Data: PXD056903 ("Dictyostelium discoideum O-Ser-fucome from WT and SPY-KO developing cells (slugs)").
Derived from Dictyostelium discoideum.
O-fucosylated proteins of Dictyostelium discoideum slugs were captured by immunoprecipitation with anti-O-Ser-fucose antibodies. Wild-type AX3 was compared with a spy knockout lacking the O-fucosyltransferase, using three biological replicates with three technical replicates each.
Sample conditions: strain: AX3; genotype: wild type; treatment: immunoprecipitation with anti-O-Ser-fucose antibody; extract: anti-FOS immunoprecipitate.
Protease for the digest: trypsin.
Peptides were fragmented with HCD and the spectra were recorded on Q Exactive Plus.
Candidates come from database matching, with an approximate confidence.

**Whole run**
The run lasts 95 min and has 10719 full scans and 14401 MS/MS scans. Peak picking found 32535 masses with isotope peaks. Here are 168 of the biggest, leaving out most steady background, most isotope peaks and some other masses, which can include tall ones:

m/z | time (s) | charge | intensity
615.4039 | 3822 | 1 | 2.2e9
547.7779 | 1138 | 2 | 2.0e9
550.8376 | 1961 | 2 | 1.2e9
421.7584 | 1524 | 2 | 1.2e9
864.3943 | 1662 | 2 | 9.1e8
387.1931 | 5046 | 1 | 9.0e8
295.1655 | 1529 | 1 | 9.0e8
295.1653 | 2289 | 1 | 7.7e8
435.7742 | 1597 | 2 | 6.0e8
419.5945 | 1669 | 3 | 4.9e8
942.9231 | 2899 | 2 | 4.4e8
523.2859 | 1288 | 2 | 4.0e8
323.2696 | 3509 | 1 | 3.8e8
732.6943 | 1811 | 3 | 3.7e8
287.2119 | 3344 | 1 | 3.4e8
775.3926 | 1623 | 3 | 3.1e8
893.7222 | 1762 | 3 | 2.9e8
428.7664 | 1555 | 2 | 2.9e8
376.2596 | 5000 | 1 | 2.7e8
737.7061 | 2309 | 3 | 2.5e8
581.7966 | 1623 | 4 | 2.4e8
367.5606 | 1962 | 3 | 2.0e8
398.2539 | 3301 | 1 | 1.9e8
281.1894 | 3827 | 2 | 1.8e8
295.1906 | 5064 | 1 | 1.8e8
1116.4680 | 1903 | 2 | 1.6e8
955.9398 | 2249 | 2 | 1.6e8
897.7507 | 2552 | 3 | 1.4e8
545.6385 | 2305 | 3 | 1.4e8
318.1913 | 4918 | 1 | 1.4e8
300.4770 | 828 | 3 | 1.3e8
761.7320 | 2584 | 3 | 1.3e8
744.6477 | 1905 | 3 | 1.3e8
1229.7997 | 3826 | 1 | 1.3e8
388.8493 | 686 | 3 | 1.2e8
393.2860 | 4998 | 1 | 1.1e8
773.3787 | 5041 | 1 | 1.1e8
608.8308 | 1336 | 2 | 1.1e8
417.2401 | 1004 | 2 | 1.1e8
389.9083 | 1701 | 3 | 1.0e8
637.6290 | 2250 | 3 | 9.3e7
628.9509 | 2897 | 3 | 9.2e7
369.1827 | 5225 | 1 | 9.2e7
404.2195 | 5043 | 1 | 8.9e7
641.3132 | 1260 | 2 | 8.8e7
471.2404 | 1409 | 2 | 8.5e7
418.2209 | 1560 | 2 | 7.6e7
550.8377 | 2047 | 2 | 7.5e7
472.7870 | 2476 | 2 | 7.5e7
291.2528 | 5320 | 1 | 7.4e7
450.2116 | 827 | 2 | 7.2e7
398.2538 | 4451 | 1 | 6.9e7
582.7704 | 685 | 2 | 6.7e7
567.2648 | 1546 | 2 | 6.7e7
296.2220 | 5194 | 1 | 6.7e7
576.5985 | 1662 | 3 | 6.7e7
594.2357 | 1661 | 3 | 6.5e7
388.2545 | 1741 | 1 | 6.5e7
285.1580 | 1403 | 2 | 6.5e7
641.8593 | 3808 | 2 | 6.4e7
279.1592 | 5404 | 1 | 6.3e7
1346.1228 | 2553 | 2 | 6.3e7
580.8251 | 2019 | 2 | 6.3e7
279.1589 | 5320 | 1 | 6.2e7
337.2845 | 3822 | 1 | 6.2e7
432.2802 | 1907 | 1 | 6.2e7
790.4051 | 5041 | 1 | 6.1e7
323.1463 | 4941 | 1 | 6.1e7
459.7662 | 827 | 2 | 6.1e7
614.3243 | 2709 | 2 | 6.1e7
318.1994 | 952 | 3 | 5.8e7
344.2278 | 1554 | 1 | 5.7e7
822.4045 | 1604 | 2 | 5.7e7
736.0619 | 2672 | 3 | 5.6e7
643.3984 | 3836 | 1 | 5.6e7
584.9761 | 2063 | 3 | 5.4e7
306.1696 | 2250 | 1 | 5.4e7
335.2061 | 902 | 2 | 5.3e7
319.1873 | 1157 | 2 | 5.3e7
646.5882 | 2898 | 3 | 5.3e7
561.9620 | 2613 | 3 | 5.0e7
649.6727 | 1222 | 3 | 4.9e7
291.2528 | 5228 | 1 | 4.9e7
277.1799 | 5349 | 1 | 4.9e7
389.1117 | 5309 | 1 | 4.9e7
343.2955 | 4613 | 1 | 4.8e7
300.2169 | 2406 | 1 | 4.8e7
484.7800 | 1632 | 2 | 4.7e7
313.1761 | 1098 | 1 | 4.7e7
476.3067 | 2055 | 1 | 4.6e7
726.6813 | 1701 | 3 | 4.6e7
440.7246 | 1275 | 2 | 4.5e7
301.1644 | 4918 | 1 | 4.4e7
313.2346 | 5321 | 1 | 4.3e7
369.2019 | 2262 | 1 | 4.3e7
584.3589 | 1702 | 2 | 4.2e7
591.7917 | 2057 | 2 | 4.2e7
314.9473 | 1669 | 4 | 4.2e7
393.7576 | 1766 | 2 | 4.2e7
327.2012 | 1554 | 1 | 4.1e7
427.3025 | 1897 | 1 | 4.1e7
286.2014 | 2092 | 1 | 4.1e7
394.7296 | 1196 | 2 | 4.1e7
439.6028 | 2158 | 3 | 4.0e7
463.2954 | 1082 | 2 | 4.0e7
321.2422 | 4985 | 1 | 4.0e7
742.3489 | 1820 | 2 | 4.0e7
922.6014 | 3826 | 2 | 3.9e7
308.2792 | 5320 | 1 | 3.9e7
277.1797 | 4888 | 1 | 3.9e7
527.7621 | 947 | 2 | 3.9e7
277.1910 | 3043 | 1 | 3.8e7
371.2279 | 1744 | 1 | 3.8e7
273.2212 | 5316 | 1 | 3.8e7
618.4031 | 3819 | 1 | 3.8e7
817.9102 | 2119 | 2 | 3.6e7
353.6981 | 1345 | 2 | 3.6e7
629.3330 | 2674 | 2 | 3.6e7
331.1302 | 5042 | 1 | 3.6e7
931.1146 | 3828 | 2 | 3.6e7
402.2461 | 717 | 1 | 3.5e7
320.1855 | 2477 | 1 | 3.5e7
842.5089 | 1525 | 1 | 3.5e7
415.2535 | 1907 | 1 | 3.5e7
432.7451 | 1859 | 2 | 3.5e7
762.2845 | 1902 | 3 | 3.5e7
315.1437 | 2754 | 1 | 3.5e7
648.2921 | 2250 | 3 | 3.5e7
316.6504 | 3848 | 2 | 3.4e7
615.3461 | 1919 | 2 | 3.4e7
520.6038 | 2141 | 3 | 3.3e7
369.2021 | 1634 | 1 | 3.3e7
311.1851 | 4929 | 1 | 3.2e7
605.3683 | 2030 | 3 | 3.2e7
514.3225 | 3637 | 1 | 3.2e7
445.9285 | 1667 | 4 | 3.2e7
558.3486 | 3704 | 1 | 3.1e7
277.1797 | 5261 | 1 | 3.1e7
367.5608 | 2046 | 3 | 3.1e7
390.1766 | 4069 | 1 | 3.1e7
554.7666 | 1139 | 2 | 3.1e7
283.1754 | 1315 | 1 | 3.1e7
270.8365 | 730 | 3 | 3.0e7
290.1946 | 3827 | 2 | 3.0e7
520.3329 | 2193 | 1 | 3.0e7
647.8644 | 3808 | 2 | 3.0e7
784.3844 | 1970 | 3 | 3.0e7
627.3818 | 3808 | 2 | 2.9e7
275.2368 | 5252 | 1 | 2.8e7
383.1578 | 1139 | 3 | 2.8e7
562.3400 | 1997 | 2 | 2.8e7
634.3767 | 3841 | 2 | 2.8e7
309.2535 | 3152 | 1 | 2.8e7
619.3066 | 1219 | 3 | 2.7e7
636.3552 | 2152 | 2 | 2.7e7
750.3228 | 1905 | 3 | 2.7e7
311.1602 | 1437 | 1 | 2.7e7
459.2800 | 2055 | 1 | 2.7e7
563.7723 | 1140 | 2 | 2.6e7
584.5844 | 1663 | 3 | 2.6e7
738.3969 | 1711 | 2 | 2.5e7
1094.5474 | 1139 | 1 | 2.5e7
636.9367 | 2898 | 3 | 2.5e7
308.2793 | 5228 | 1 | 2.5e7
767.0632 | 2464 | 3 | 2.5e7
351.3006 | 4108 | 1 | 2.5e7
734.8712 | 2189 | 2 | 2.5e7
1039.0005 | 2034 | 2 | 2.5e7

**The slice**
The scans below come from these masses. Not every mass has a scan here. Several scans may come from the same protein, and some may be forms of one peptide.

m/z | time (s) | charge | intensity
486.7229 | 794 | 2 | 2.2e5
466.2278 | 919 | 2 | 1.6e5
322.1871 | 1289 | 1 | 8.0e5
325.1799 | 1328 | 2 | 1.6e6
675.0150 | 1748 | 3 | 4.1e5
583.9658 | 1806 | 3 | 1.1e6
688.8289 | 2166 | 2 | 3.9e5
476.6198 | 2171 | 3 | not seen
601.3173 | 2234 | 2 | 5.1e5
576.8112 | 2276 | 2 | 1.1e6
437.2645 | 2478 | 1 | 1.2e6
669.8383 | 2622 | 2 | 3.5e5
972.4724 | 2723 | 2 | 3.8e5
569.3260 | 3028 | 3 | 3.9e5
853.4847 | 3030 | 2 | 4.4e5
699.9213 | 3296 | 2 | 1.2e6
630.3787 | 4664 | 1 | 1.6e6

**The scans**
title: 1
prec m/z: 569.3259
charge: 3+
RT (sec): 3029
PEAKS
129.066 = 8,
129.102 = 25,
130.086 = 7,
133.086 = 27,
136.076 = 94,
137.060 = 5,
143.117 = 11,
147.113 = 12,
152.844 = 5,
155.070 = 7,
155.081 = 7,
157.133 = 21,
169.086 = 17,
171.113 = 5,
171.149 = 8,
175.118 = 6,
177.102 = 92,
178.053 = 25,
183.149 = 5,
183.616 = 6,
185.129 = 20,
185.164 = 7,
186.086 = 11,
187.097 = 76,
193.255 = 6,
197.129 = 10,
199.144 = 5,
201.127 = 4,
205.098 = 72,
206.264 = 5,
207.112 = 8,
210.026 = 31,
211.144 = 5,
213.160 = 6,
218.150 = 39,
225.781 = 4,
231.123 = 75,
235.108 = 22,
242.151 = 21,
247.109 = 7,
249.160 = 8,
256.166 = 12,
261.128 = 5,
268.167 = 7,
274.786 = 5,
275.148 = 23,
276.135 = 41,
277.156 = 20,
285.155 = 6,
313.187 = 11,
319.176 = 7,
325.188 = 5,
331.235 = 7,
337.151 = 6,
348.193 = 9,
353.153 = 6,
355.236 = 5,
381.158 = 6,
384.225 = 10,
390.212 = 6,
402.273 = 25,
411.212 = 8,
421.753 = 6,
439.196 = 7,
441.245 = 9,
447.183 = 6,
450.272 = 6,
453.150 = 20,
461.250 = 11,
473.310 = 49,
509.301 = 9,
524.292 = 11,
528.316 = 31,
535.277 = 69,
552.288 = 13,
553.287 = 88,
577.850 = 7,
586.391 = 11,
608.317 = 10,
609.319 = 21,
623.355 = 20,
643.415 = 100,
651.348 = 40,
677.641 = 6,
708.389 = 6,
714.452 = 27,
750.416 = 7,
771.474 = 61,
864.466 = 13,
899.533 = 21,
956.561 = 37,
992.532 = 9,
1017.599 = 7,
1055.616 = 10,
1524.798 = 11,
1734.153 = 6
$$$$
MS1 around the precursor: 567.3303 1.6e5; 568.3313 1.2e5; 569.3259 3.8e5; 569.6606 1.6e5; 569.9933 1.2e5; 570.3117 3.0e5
Fragment assignments:
ion	m/z
y7	643.415
immonium Y	136.076
a2	177.102
b2	205.098
y9	771.474
y5	473.310
b3	276.135
b6	651.348
y2	218.150
y12	956.561
y13^2+	528.316
y8	714.452
y1-H2O	129.102
y4	402.273
internal AY	235.108
y11	899.533
internal LA-CO	157.133
internal AGL	242.151
internal LA	185.129
a6	623.355
internal YL	277.156
b9	864.466
b5	552.288
y1	147.113
internal VVG	256.166
internal VVGG	313.187
y6	586.391
internal GL-CO	143.117
internal GGA	186.086
y13	1055.616
internal AYL	348.193
b11	992.532
internal YL-CO	249.160
internal GA	129.066
internal AY-CO	207.112
internal VV-CO	171.149
y3	331.235
y1-NH3	130.086
internal LV-CO	185.164
b7	750.416
y14^2+	577.850
b4	439.196
y10^2+	421.753
y11^2+	450.272
internal LV	213.160
internal VGGA	285.155
internal VV	199.144
internal GL	171.113
y2-NH3	201.127
Candidate sequences:
#1 GFAYLVVGGAGAGLAAIAK - 0.99

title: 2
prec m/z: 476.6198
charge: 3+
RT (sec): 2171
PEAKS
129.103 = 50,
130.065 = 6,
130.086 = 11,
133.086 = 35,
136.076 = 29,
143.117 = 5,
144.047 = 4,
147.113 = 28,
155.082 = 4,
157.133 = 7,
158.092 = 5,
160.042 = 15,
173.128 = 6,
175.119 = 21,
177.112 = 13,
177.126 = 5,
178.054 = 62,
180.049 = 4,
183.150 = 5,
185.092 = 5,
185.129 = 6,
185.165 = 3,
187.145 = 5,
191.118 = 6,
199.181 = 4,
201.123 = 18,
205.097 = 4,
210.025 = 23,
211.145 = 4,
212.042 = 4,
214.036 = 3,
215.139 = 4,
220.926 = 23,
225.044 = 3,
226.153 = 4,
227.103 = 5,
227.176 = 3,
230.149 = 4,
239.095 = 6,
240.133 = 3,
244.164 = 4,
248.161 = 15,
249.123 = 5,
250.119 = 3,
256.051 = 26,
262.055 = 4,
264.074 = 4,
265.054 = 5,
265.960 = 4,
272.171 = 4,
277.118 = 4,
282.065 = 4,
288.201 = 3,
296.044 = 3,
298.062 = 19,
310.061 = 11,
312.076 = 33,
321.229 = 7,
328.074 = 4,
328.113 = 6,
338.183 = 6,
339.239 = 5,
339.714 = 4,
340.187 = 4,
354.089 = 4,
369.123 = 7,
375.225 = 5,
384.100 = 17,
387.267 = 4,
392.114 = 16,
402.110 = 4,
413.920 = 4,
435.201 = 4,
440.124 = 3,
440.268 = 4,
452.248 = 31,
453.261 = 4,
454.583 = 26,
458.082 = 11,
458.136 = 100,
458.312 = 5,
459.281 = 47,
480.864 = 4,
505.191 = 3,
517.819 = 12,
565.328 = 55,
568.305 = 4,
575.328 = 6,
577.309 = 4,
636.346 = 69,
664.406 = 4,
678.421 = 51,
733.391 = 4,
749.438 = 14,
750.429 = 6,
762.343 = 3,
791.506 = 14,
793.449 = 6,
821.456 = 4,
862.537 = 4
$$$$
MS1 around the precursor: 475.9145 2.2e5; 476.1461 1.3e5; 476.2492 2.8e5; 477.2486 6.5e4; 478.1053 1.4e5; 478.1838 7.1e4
Fragment assignments:
ion	m/z
y5	636.346
b5	565.328
b6	678.421
immonium Y	136.076
y1	175.119
b7	791.506
y6	749.438
b3-H2O	321.229
y2	338.183
y6^2+	375.225
b3	339.239
y1-NH3	158.092
b8	862.537
b2	226.153
y3-NH3	435.201
internal LPE	340.187
b6^2+	339.714
Candidate sequences:
#1 KPLPEIIAINYR picked at isotope +1 - 0.99

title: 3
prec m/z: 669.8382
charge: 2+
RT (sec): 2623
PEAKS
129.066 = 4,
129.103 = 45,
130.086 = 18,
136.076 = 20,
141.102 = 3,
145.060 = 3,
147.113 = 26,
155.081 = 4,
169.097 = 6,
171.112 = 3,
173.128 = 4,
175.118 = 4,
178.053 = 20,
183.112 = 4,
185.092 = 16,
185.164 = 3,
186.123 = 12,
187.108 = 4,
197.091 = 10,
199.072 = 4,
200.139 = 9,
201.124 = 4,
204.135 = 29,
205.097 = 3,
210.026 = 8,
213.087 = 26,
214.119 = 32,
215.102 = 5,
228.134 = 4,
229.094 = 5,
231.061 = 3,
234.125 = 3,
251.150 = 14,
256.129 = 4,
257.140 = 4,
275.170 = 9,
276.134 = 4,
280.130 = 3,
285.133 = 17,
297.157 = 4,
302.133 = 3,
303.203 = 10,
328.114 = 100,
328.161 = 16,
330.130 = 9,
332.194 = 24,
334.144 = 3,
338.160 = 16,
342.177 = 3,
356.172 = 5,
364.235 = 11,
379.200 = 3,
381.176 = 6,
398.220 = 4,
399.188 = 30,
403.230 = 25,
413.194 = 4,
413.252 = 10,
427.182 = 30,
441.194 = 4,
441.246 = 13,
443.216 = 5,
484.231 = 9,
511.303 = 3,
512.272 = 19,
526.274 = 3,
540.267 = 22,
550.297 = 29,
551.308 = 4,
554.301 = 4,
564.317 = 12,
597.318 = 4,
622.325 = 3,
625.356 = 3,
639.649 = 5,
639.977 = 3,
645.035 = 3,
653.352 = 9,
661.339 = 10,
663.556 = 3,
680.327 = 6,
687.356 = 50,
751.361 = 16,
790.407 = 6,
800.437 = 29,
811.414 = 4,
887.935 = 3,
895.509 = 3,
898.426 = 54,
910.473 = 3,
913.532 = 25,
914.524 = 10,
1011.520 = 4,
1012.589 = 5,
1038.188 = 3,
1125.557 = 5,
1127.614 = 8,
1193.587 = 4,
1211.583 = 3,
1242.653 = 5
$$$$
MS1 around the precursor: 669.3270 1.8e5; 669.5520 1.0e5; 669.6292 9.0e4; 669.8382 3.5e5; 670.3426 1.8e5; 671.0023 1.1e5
Fragment assignments:
ion	m/z
y8	898.426
y1-H2O	129.103
b2	214.119
y1	147.113
y1-NH3	130.086
y7	751.361
b3	328.161
b4	441.246
a2	186.123
a4	413.252
b2-NH3	197.091
y3	303.203
y6	680.327
y10	1125.557
y9	1011.520
Candidate sequences:
#1 VNNIFADFDGVK - 0.95

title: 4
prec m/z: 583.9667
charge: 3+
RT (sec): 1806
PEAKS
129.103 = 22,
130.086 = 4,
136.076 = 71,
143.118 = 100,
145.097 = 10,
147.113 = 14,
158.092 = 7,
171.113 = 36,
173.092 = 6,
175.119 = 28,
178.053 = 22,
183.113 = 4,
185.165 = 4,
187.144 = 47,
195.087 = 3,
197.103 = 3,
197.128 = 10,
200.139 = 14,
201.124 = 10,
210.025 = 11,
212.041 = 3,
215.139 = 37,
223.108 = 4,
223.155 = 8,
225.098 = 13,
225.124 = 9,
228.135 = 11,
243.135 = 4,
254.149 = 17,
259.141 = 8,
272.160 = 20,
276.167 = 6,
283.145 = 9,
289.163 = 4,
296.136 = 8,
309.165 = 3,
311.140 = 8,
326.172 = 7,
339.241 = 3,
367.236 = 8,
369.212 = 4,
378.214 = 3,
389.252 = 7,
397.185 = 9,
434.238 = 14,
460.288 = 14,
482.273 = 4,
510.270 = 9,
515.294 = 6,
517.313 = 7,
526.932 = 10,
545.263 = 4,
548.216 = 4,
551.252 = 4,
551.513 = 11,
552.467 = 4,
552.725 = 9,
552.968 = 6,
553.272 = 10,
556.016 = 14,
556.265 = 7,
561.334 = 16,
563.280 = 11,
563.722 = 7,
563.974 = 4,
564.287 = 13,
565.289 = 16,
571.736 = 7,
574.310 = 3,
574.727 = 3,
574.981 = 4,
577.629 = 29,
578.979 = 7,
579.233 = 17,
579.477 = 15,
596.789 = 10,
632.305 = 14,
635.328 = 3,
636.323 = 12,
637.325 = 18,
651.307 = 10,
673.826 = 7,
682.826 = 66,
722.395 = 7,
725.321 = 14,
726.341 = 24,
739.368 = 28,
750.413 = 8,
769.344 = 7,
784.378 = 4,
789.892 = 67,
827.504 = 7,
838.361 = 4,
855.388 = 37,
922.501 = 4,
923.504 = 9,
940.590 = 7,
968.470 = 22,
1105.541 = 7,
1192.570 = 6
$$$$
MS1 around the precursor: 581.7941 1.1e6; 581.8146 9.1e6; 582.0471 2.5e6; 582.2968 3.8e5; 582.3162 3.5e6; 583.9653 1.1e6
Fragment assignments:
ion	m/z
a2	143.118
immonium Y	136.076
y14^2+	789.892
y12^2+	682.826
internal IT-CO	187.144
internal IT	215.139
y7	855.388
b2	171.113
parent-H2O^3+	577.629
y1	175.119
y13^2+	739.368
y6	726.341
y8	968.470
b3	272.160
b3-H2O	254.149
y11^2+	632.305
y4	434.238
internal SH	225.098
y5 M+1	564.287
y5	563.280
internal IT-H2O	197.128
y9^2+	553.272
internal TA-CO	145.097
y14^3+	526.932
y10^2+	596.789
internal IE-H2O	225.124
internal TASH	397.185
y2-NH3	259.141
internal ASH	296.136
b4-H2O	367.236
y1-NH3	158.092
y12-H2O^2+	673.826
y9	1105.541
y2	276.167
internal TA	173.092
y10	1192.570
internal IE	243.135
y7-NH3	838.361
y5-H2O	545.263
internal SH-CO	197.103
Candidate sequences:
#1 GITITASHIEYESATR picked at isotope +1 - 0.99

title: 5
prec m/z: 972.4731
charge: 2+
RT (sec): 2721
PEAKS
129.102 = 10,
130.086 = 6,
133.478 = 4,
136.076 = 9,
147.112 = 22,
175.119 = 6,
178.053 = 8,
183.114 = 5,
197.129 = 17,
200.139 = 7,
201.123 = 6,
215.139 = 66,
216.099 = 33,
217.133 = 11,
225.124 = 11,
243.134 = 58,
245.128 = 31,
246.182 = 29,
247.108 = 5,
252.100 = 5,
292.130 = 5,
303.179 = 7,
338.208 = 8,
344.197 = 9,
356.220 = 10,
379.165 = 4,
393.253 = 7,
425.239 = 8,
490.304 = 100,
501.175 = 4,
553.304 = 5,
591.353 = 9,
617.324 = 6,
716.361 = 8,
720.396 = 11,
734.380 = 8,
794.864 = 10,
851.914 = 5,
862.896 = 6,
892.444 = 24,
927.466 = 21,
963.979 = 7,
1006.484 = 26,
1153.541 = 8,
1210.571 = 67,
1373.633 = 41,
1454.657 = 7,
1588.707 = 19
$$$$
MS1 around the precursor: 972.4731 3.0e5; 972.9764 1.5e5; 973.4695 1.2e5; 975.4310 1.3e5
Fragment assignments:
ion	m/z
y4	490.304
y11	1210.571
a2	215.139
b2	243.134
y12	1373.633
internal SQ	216.099
internal PF	245.128
y2	246.182
y9	1006.484
y8	892.444
y1	147.112
y14	1588.707
b2-H2O	225.124
internal PF-CO	217.133
y6	720.396
y1-H2O	129.102
b3	356.220
y14^2+	794.864
internal PFV	344.197
y5	591.353
immonium Y	136.076
b4-H2O	425.239
b6	734.380
b6-H2O	716.361
y10	1153.541
b3-H2O	338.208
parent-NH3^2+	963.979
b13	1454.657
y3	393.253
internal LS	201.123
y1-NH3	130.086
b5-H2O	553.304
internal QY	292.130
internal LS-H2O	183.114
internal SQY	379.165
Candidate sequences:
#1 ELLSQYGFNGDETPFVK - 0.99

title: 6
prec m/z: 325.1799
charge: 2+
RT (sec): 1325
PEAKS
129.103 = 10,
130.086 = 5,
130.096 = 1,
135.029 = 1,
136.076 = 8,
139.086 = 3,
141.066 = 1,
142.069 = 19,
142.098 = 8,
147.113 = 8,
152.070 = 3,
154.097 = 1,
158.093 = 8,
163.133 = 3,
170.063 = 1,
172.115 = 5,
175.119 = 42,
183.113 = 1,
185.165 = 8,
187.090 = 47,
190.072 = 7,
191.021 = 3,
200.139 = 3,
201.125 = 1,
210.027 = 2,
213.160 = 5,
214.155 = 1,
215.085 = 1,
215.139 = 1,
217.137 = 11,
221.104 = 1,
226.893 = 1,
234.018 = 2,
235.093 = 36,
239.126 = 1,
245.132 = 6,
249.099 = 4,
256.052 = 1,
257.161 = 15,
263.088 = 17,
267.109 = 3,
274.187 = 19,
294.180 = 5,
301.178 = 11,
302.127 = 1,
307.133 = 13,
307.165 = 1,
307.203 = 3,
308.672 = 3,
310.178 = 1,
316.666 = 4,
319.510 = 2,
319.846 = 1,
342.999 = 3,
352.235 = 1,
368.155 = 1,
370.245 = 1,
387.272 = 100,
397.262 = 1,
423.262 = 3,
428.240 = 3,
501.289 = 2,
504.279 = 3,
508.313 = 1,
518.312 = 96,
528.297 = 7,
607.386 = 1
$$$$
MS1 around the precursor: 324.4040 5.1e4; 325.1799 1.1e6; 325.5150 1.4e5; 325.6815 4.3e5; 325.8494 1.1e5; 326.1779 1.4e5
Fragment assignments: -
Candidate sequences: unassigned

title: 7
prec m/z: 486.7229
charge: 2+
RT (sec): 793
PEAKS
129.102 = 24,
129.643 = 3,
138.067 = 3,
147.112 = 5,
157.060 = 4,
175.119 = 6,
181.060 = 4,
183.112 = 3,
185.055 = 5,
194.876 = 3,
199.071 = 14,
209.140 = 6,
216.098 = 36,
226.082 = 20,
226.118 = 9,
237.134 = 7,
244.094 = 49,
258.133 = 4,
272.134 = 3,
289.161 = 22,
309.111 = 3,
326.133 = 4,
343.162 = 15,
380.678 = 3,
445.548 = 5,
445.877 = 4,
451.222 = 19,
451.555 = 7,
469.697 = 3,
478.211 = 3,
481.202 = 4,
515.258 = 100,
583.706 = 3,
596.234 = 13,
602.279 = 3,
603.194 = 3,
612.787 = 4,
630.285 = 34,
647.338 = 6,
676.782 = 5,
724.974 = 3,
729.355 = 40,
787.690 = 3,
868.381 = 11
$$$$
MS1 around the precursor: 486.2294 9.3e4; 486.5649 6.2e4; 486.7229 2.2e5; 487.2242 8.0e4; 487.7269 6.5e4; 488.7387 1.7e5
Fragment assignments:
ion	m/z
y4	515.258
b2	244.094
y6	729.355
a2	216.098
y5	630.285
y2	289.161
b2-H2O	226.082
b3	343.162
y1	175.119
y4^2+	258.133
b3-NH3	326.133
y2-NH3	272.134
parent-NH3^2+	478.211
Candidate sequences:
#1 NEVDPENR - 0.98

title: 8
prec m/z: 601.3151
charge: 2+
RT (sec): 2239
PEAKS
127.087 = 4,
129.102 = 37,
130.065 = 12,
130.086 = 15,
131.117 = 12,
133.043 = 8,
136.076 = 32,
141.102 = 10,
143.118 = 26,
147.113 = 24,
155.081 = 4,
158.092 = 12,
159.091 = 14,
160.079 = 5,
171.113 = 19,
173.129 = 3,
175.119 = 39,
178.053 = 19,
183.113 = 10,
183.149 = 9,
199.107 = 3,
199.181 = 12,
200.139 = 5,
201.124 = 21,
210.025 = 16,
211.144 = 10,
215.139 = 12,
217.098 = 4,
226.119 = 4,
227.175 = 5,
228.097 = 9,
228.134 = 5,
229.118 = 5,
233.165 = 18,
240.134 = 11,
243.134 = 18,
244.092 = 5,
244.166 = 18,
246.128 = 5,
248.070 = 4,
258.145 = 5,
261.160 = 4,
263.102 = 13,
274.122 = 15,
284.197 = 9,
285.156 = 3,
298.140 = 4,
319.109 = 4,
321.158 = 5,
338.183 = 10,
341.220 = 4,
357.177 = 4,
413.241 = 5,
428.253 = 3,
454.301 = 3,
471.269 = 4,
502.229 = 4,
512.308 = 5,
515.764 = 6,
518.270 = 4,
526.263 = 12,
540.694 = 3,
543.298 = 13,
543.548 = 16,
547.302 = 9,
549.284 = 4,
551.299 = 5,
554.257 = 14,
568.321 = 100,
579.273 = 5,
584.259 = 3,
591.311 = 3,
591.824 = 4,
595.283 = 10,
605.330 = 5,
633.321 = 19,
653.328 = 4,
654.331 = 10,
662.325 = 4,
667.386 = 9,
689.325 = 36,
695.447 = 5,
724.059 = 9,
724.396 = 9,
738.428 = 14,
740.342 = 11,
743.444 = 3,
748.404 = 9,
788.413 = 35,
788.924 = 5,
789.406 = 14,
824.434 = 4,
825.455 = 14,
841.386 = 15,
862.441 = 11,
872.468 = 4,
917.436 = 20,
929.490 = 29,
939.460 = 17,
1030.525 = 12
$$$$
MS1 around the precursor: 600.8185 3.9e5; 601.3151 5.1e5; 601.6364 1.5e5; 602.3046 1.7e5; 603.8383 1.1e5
Fragment assignments:
ion	m/z
y1	175.119
y5	689.325
immonium Y	136.076
a2	143.118
y7	917.436
b2	171.113
y1-NH3	158.092
y4	526.263
y8	1030.525
y2	338.183
b3	284.197
y8^2+	515.764
b5	512.308
b4	413.241
y2-NH3	321.158
Candidate sequences:
#1 GILEVYSTYR picked at isotope +1 - 0.99

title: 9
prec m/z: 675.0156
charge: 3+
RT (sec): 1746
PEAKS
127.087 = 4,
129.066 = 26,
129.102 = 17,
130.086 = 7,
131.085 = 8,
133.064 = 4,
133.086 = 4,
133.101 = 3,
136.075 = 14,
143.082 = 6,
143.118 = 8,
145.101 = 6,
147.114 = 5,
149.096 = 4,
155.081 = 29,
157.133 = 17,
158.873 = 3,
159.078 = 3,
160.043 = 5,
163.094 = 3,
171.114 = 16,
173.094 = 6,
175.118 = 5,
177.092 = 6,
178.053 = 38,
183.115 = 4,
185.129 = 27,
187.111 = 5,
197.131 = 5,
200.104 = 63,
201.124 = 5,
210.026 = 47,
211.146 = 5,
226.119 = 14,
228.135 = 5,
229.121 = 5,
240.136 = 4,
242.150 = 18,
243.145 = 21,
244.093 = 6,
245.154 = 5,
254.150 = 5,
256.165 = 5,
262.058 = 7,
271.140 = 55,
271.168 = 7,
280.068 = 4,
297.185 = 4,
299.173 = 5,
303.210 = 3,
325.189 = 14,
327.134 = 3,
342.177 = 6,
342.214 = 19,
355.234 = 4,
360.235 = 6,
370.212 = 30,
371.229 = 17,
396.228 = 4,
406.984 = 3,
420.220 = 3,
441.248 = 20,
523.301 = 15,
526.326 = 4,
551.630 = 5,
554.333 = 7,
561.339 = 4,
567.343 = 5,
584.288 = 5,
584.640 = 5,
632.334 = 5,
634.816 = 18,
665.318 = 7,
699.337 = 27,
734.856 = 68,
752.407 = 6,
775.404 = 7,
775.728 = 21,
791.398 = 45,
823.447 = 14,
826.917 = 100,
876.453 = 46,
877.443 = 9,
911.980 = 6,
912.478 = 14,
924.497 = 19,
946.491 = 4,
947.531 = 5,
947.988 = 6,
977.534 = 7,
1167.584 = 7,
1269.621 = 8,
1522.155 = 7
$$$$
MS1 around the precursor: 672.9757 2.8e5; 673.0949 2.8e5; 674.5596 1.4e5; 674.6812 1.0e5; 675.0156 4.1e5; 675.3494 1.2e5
Fragment assignments:
ion	m/z
y15^2+	826.917
y13^2+	734.856
b3	200.104
b4	271.140
y16^2+	876.453
y14^2+	791.398
b5	370.212
internal TA-H2O	155.081
y12^2+	699.337
internal AL	185.129
b2	129.066
a4	243.145
b6	441.248
a5	342.214
y8	924.497
internal AAV	242.150
y11^2+	634.816
y1-H2O	129.102
internal AL-CO	157.133
internal AV	171.114
y4	523.301
y7	823.447
y17^2+ M+1	912.478
immonium Y	136.075
internal AV-CO	143.118
y1-NH3	130.086
y10	1167.584
b7	554.333
internal TA	173.094
y17^2+	911.980
y6	752.407
y3	360.235
internal NE	244.093
internal AA	143.082
internal ALA	256.165
y1	147.114
y10^2+	584.288
internal AVAL	355.234
y2	303.210
Candidate sequences:
#1 GAAAVALAETNETATQYGRK picked at isotope +1 - 0.99

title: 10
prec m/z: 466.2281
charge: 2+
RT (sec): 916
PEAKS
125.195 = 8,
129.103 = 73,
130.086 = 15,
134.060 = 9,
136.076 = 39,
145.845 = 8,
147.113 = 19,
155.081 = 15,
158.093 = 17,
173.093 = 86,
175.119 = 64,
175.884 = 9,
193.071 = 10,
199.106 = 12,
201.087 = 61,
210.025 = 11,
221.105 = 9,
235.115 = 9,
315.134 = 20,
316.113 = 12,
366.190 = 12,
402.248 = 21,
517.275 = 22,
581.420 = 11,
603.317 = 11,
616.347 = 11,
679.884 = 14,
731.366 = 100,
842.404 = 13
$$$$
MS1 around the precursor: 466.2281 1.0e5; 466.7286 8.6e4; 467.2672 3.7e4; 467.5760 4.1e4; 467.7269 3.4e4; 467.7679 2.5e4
Fragment assignments:
ion	m/z
y6	731.366
a2	173.093
y1	175.119
b2	201.087
y4	517.275
y3	402.248
y1-NH3	158.093
y7-H2O	842.404
b3	316.113
y6^2+	366.190
y5	616.347
Candidate sequences:
#1 AEDVDQVR - 0.90

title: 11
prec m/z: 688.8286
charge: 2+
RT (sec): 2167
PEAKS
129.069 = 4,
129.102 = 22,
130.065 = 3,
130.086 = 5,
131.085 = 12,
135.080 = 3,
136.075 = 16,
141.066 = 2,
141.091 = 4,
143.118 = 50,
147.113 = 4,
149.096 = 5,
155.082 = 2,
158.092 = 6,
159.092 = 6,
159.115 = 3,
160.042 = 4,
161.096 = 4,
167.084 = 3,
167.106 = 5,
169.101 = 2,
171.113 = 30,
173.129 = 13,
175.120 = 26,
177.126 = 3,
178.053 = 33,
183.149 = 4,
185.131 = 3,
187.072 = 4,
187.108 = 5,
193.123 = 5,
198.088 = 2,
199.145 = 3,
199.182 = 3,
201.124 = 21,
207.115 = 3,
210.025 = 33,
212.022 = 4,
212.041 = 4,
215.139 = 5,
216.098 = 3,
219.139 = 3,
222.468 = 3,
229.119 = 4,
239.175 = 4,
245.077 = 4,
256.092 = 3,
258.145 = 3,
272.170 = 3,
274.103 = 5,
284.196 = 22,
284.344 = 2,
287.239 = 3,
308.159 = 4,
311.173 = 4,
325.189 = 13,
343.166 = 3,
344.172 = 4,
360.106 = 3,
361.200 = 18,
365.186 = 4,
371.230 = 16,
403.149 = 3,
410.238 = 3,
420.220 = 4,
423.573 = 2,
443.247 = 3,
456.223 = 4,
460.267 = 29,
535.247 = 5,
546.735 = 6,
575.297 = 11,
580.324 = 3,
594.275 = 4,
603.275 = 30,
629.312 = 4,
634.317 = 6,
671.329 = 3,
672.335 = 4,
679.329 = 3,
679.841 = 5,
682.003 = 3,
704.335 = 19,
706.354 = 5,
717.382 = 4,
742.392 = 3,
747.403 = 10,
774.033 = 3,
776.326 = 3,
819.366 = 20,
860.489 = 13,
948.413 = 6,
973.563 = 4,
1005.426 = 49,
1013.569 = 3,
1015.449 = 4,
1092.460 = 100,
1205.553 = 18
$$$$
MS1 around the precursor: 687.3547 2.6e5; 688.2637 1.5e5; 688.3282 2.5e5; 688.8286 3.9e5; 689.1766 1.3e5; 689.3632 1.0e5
Fragment assignments: -
Candidate sequences: no reliable match

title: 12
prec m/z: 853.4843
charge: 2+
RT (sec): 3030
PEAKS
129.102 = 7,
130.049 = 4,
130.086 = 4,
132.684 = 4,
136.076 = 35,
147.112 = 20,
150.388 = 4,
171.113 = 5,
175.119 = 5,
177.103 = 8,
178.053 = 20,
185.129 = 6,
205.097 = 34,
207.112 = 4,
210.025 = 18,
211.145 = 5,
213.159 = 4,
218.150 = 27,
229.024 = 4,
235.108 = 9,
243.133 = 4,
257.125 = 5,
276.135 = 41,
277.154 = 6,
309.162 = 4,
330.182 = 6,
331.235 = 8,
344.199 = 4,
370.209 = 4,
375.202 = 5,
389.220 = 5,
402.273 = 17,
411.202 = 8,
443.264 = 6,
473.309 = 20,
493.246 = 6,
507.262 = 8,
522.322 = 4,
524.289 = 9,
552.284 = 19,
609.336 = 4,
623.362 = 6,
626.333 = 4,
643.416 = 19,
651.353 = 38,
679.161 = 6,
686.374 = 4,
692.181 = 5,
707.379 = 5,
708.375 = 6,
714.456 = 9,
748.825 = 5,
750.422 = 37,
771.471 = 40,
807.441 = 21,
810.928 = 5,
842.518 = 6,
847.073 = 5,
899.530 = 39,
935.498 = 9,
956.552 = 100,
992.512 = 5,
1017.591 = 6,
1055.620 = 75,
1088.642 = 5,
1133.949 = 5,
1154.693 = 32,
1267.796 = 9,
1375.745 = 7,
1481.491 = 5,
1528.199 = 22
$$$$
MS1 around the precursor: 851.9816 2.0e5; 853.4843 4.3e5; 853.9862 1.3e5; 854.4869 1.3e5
Same neutral mass as scan 1, at another charge and at about the same time. The peaks in common include scan 1's y4, y5, y7, y8, y9, y11, y12 and y13.
Fragment assignments:
ion	m/z
y12	956.552
y13	1055.620
b3	276.135
y9	771.471
y11	899.530
b6	651.353
b7	750.422
immonium Y	136.076
b2	205.097
y14	1154.693
y2	218.150
b8	807.441
y1	147.112
y5	473.309
b5	552.284
y7	643.416
y4	402.273
a5	524.289
b10	935.498
y15	1267.796
internal AY	235.108
y8	714.456
a2	177.103
y3	331.235
y1-H2O	129.102
b16	1375.745
y10	842.518
internal LA	185.129
internal YL	277.154
internal GL	171.113
b11	992.512
internal GAGA	257.125
internal LV	213.159
y1-NH3	130.086
internal AY-CO	207.112
Candidate sequences:
#1 GFAYLVVGGAGAGLAAIAK - 0.99

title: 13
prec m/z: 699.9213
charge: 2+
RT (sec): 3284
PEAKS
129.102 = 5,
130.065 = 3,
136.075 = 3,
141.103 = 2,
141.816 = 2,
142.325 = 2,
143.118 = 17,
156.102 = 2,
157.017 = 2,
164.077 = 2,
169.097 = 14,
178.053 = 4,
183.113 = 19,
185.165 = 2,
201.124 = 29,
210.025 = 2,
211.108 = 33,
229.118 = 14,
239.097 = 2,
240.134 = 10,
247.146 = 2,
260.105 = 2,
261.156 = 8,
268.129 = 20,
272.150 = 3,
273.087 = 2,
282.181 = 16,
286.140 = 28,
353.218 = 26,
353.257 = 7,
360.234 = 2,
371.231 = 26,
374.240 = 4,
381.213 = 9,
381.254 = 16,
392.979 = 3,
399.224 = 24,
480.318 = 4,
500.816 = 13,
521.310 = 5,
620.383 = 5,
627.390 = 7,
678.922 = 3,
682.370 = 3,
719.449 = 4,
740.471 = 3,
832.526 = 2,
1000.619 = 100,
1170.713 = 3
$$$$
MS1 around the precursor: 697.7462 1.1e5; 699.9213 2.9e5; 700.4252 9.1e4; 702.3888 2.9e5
Fragment assignments:
ion	m/z
y9	1000.619
b2-H2O	211.108
a2	201.124
b3	286.140
a4	371.231
b4	399.224
b3-H2O	268.129
internal IPA	282.181
b2	229.118
internal PA	169.097
y9^2+	500.816
b4-H2O	381.213
y2	261.156
internal PALVVF	627.390
y4	521.310
y5	620.383
y1-H2O	129.102
internal PALVV	480.318
y6	719.449
y3	374.240
y11	1170.713
internal VF	247.146
y7	832.526
internal PA-CO	141.103
Candidate sequences:
#1 EVGIPALVVFLNK - 0.99

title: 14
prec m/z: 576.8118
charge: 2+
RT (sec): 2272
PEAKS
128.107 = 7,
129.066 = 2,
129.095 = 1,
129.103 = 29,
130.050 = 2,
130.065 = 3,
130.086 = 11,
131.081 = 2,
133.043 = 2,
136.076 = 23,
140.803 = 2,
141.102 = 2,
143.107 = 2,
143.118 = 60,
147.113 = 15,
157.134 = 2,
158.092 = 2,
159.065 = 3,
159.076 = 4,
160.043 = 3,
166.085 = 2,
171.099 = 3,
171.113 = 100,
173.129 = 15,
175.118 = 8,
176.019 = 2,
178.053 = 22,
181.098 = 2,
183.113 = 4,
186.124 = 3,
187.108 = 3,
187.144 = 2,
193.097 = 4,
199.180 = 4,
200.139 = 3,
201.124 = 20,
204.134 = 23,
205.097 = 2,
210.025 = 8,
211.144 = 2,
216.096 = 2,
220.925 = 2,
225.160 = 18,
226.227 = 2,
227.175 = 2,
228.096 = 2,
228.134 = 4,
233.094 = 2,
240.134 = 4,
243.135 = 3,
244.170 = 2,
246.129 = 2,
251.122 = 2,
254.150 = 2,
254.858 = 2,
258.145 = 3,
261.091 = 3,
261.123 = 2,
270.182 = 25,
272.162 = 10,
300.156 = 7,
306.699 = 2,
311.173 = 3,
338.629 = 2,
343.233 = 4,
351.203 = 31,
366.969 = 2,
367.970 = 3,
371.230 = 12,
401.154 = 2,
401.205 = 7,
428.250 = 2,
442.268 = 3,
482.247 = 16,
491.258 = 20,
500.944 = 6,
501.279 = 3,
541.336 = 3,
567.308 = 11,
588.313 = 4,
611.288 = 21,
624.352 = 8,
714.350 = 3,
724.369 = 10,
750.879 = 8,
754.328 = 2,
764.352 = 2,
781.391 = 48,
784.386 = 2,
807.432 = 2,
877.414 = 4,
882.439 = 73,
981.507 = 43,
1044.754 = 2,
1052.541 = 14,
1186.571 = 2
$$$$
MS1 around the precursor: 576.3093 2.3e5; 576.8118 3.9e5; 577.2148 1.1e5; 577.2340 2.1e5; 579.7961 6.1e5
Fragment assignments:
ion	m/z
b2	171.113
y8	882.439
a2	143.118
y7	781.391
y9	981.507
y3	351.203
y1-H2O	129.103
b3	270.182
y2	204.134
y5	611.288
internal VT	201.124
y9^2+	491.258
y4	482.247
y1	147.113
internal VT-CO	173.129
y10	1052.541
b4	371.230
parent-H2O^2+	567.308
y1-NH3	130.086
internal AVT	272.162
y6	724.369
internal GIE	300.156
internal TGIE	401.205
internal TG	159.076
internal VT-H2O	183.113
internal VTG-H2O	240.134
a4	343.233
internal VTG	258.145
y2-H2O	186.124
b6	541.336
internal IE	243.135
y2-NH3	187.108
internal EM	261.091
internal AVT-H2O	254.150
b5	428.250
internal FG	205.097
internal EM-CO	233.094
internal TG-CO	131.081
Candidate sequences:
#1 VAVTGIEMFGK picked at isotope +1 - 0.99

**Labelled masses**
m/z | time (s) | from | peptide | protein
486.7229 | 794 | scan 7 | NEVDPENR | ucr
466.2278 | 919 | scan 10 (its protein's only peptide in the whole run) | AEDVDQVR | vatD-1 (rests on one peptide)
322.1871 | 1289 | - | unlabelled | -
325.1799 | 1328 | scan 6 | unlabelled | -
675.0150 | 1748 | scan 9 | GAAAVALAETNETATQYGRK picked at isotope +1 | tufm
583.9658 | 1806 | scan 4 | GITITASHIEYESATR picked at isotope +1 | tufm
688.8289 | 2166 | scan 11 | unlabelled | -
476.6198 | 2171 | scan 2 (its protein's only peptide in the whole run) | KPLPEIIAINYR picked at isotope +1 | arcB (rests on one peptide)
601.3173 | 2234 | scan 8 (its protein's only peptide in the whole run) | GILEVYSTYR picked at isotope +1 | vatD-1 (rests on one peptide)
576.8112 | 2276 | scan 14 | VAVTGIEMFGK picked at isotope +1 | tufm
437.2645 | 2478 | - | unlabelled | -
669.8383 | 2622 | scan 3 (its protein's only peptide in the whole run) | VNNIFADFDGVK | arcB (rests on one peptide)
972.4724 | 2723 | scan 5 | ELLSQYGFNGDETPFVK | tufm
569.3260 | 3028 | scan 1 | GFAYLVVGGAGAGLAAIAK | ucr
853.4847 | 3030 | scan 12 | GFAYLVVGGAGAGLAAIAK | ucr
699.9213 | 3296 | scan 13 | EVGIPALVVFLNK | tufm
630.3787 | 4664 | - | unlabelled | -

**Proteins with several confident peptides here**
- Scans 1, 7 and 12: 2 peptides of Cytochrome b-c1 complex subunit Rieske, mitochondrial (ucr, Q54NW9). These scans cover residues 42-68 of its 214 residues.
- Scans 2 and 3: 2 peptides of Actin-related protein 2/3 complex subunit 2 (arcB, O96623). These scans cover residues 25-36 and 129-140 of its 293 residues.
- Scans 4, 5, 9, 13 and 14: 5 peptides of Elongation factor Tu, mitochondrial (tufm, Q54HB2). These scans cover residues 86-101, 151-163, 181-217 and 284-294 of its 424 residues.
- Scans 8 and 10: 2 peptides of V-type proton ATPase subunit d (vatD-1, P54641). These scans cover residues 265-282 of its 356 residues.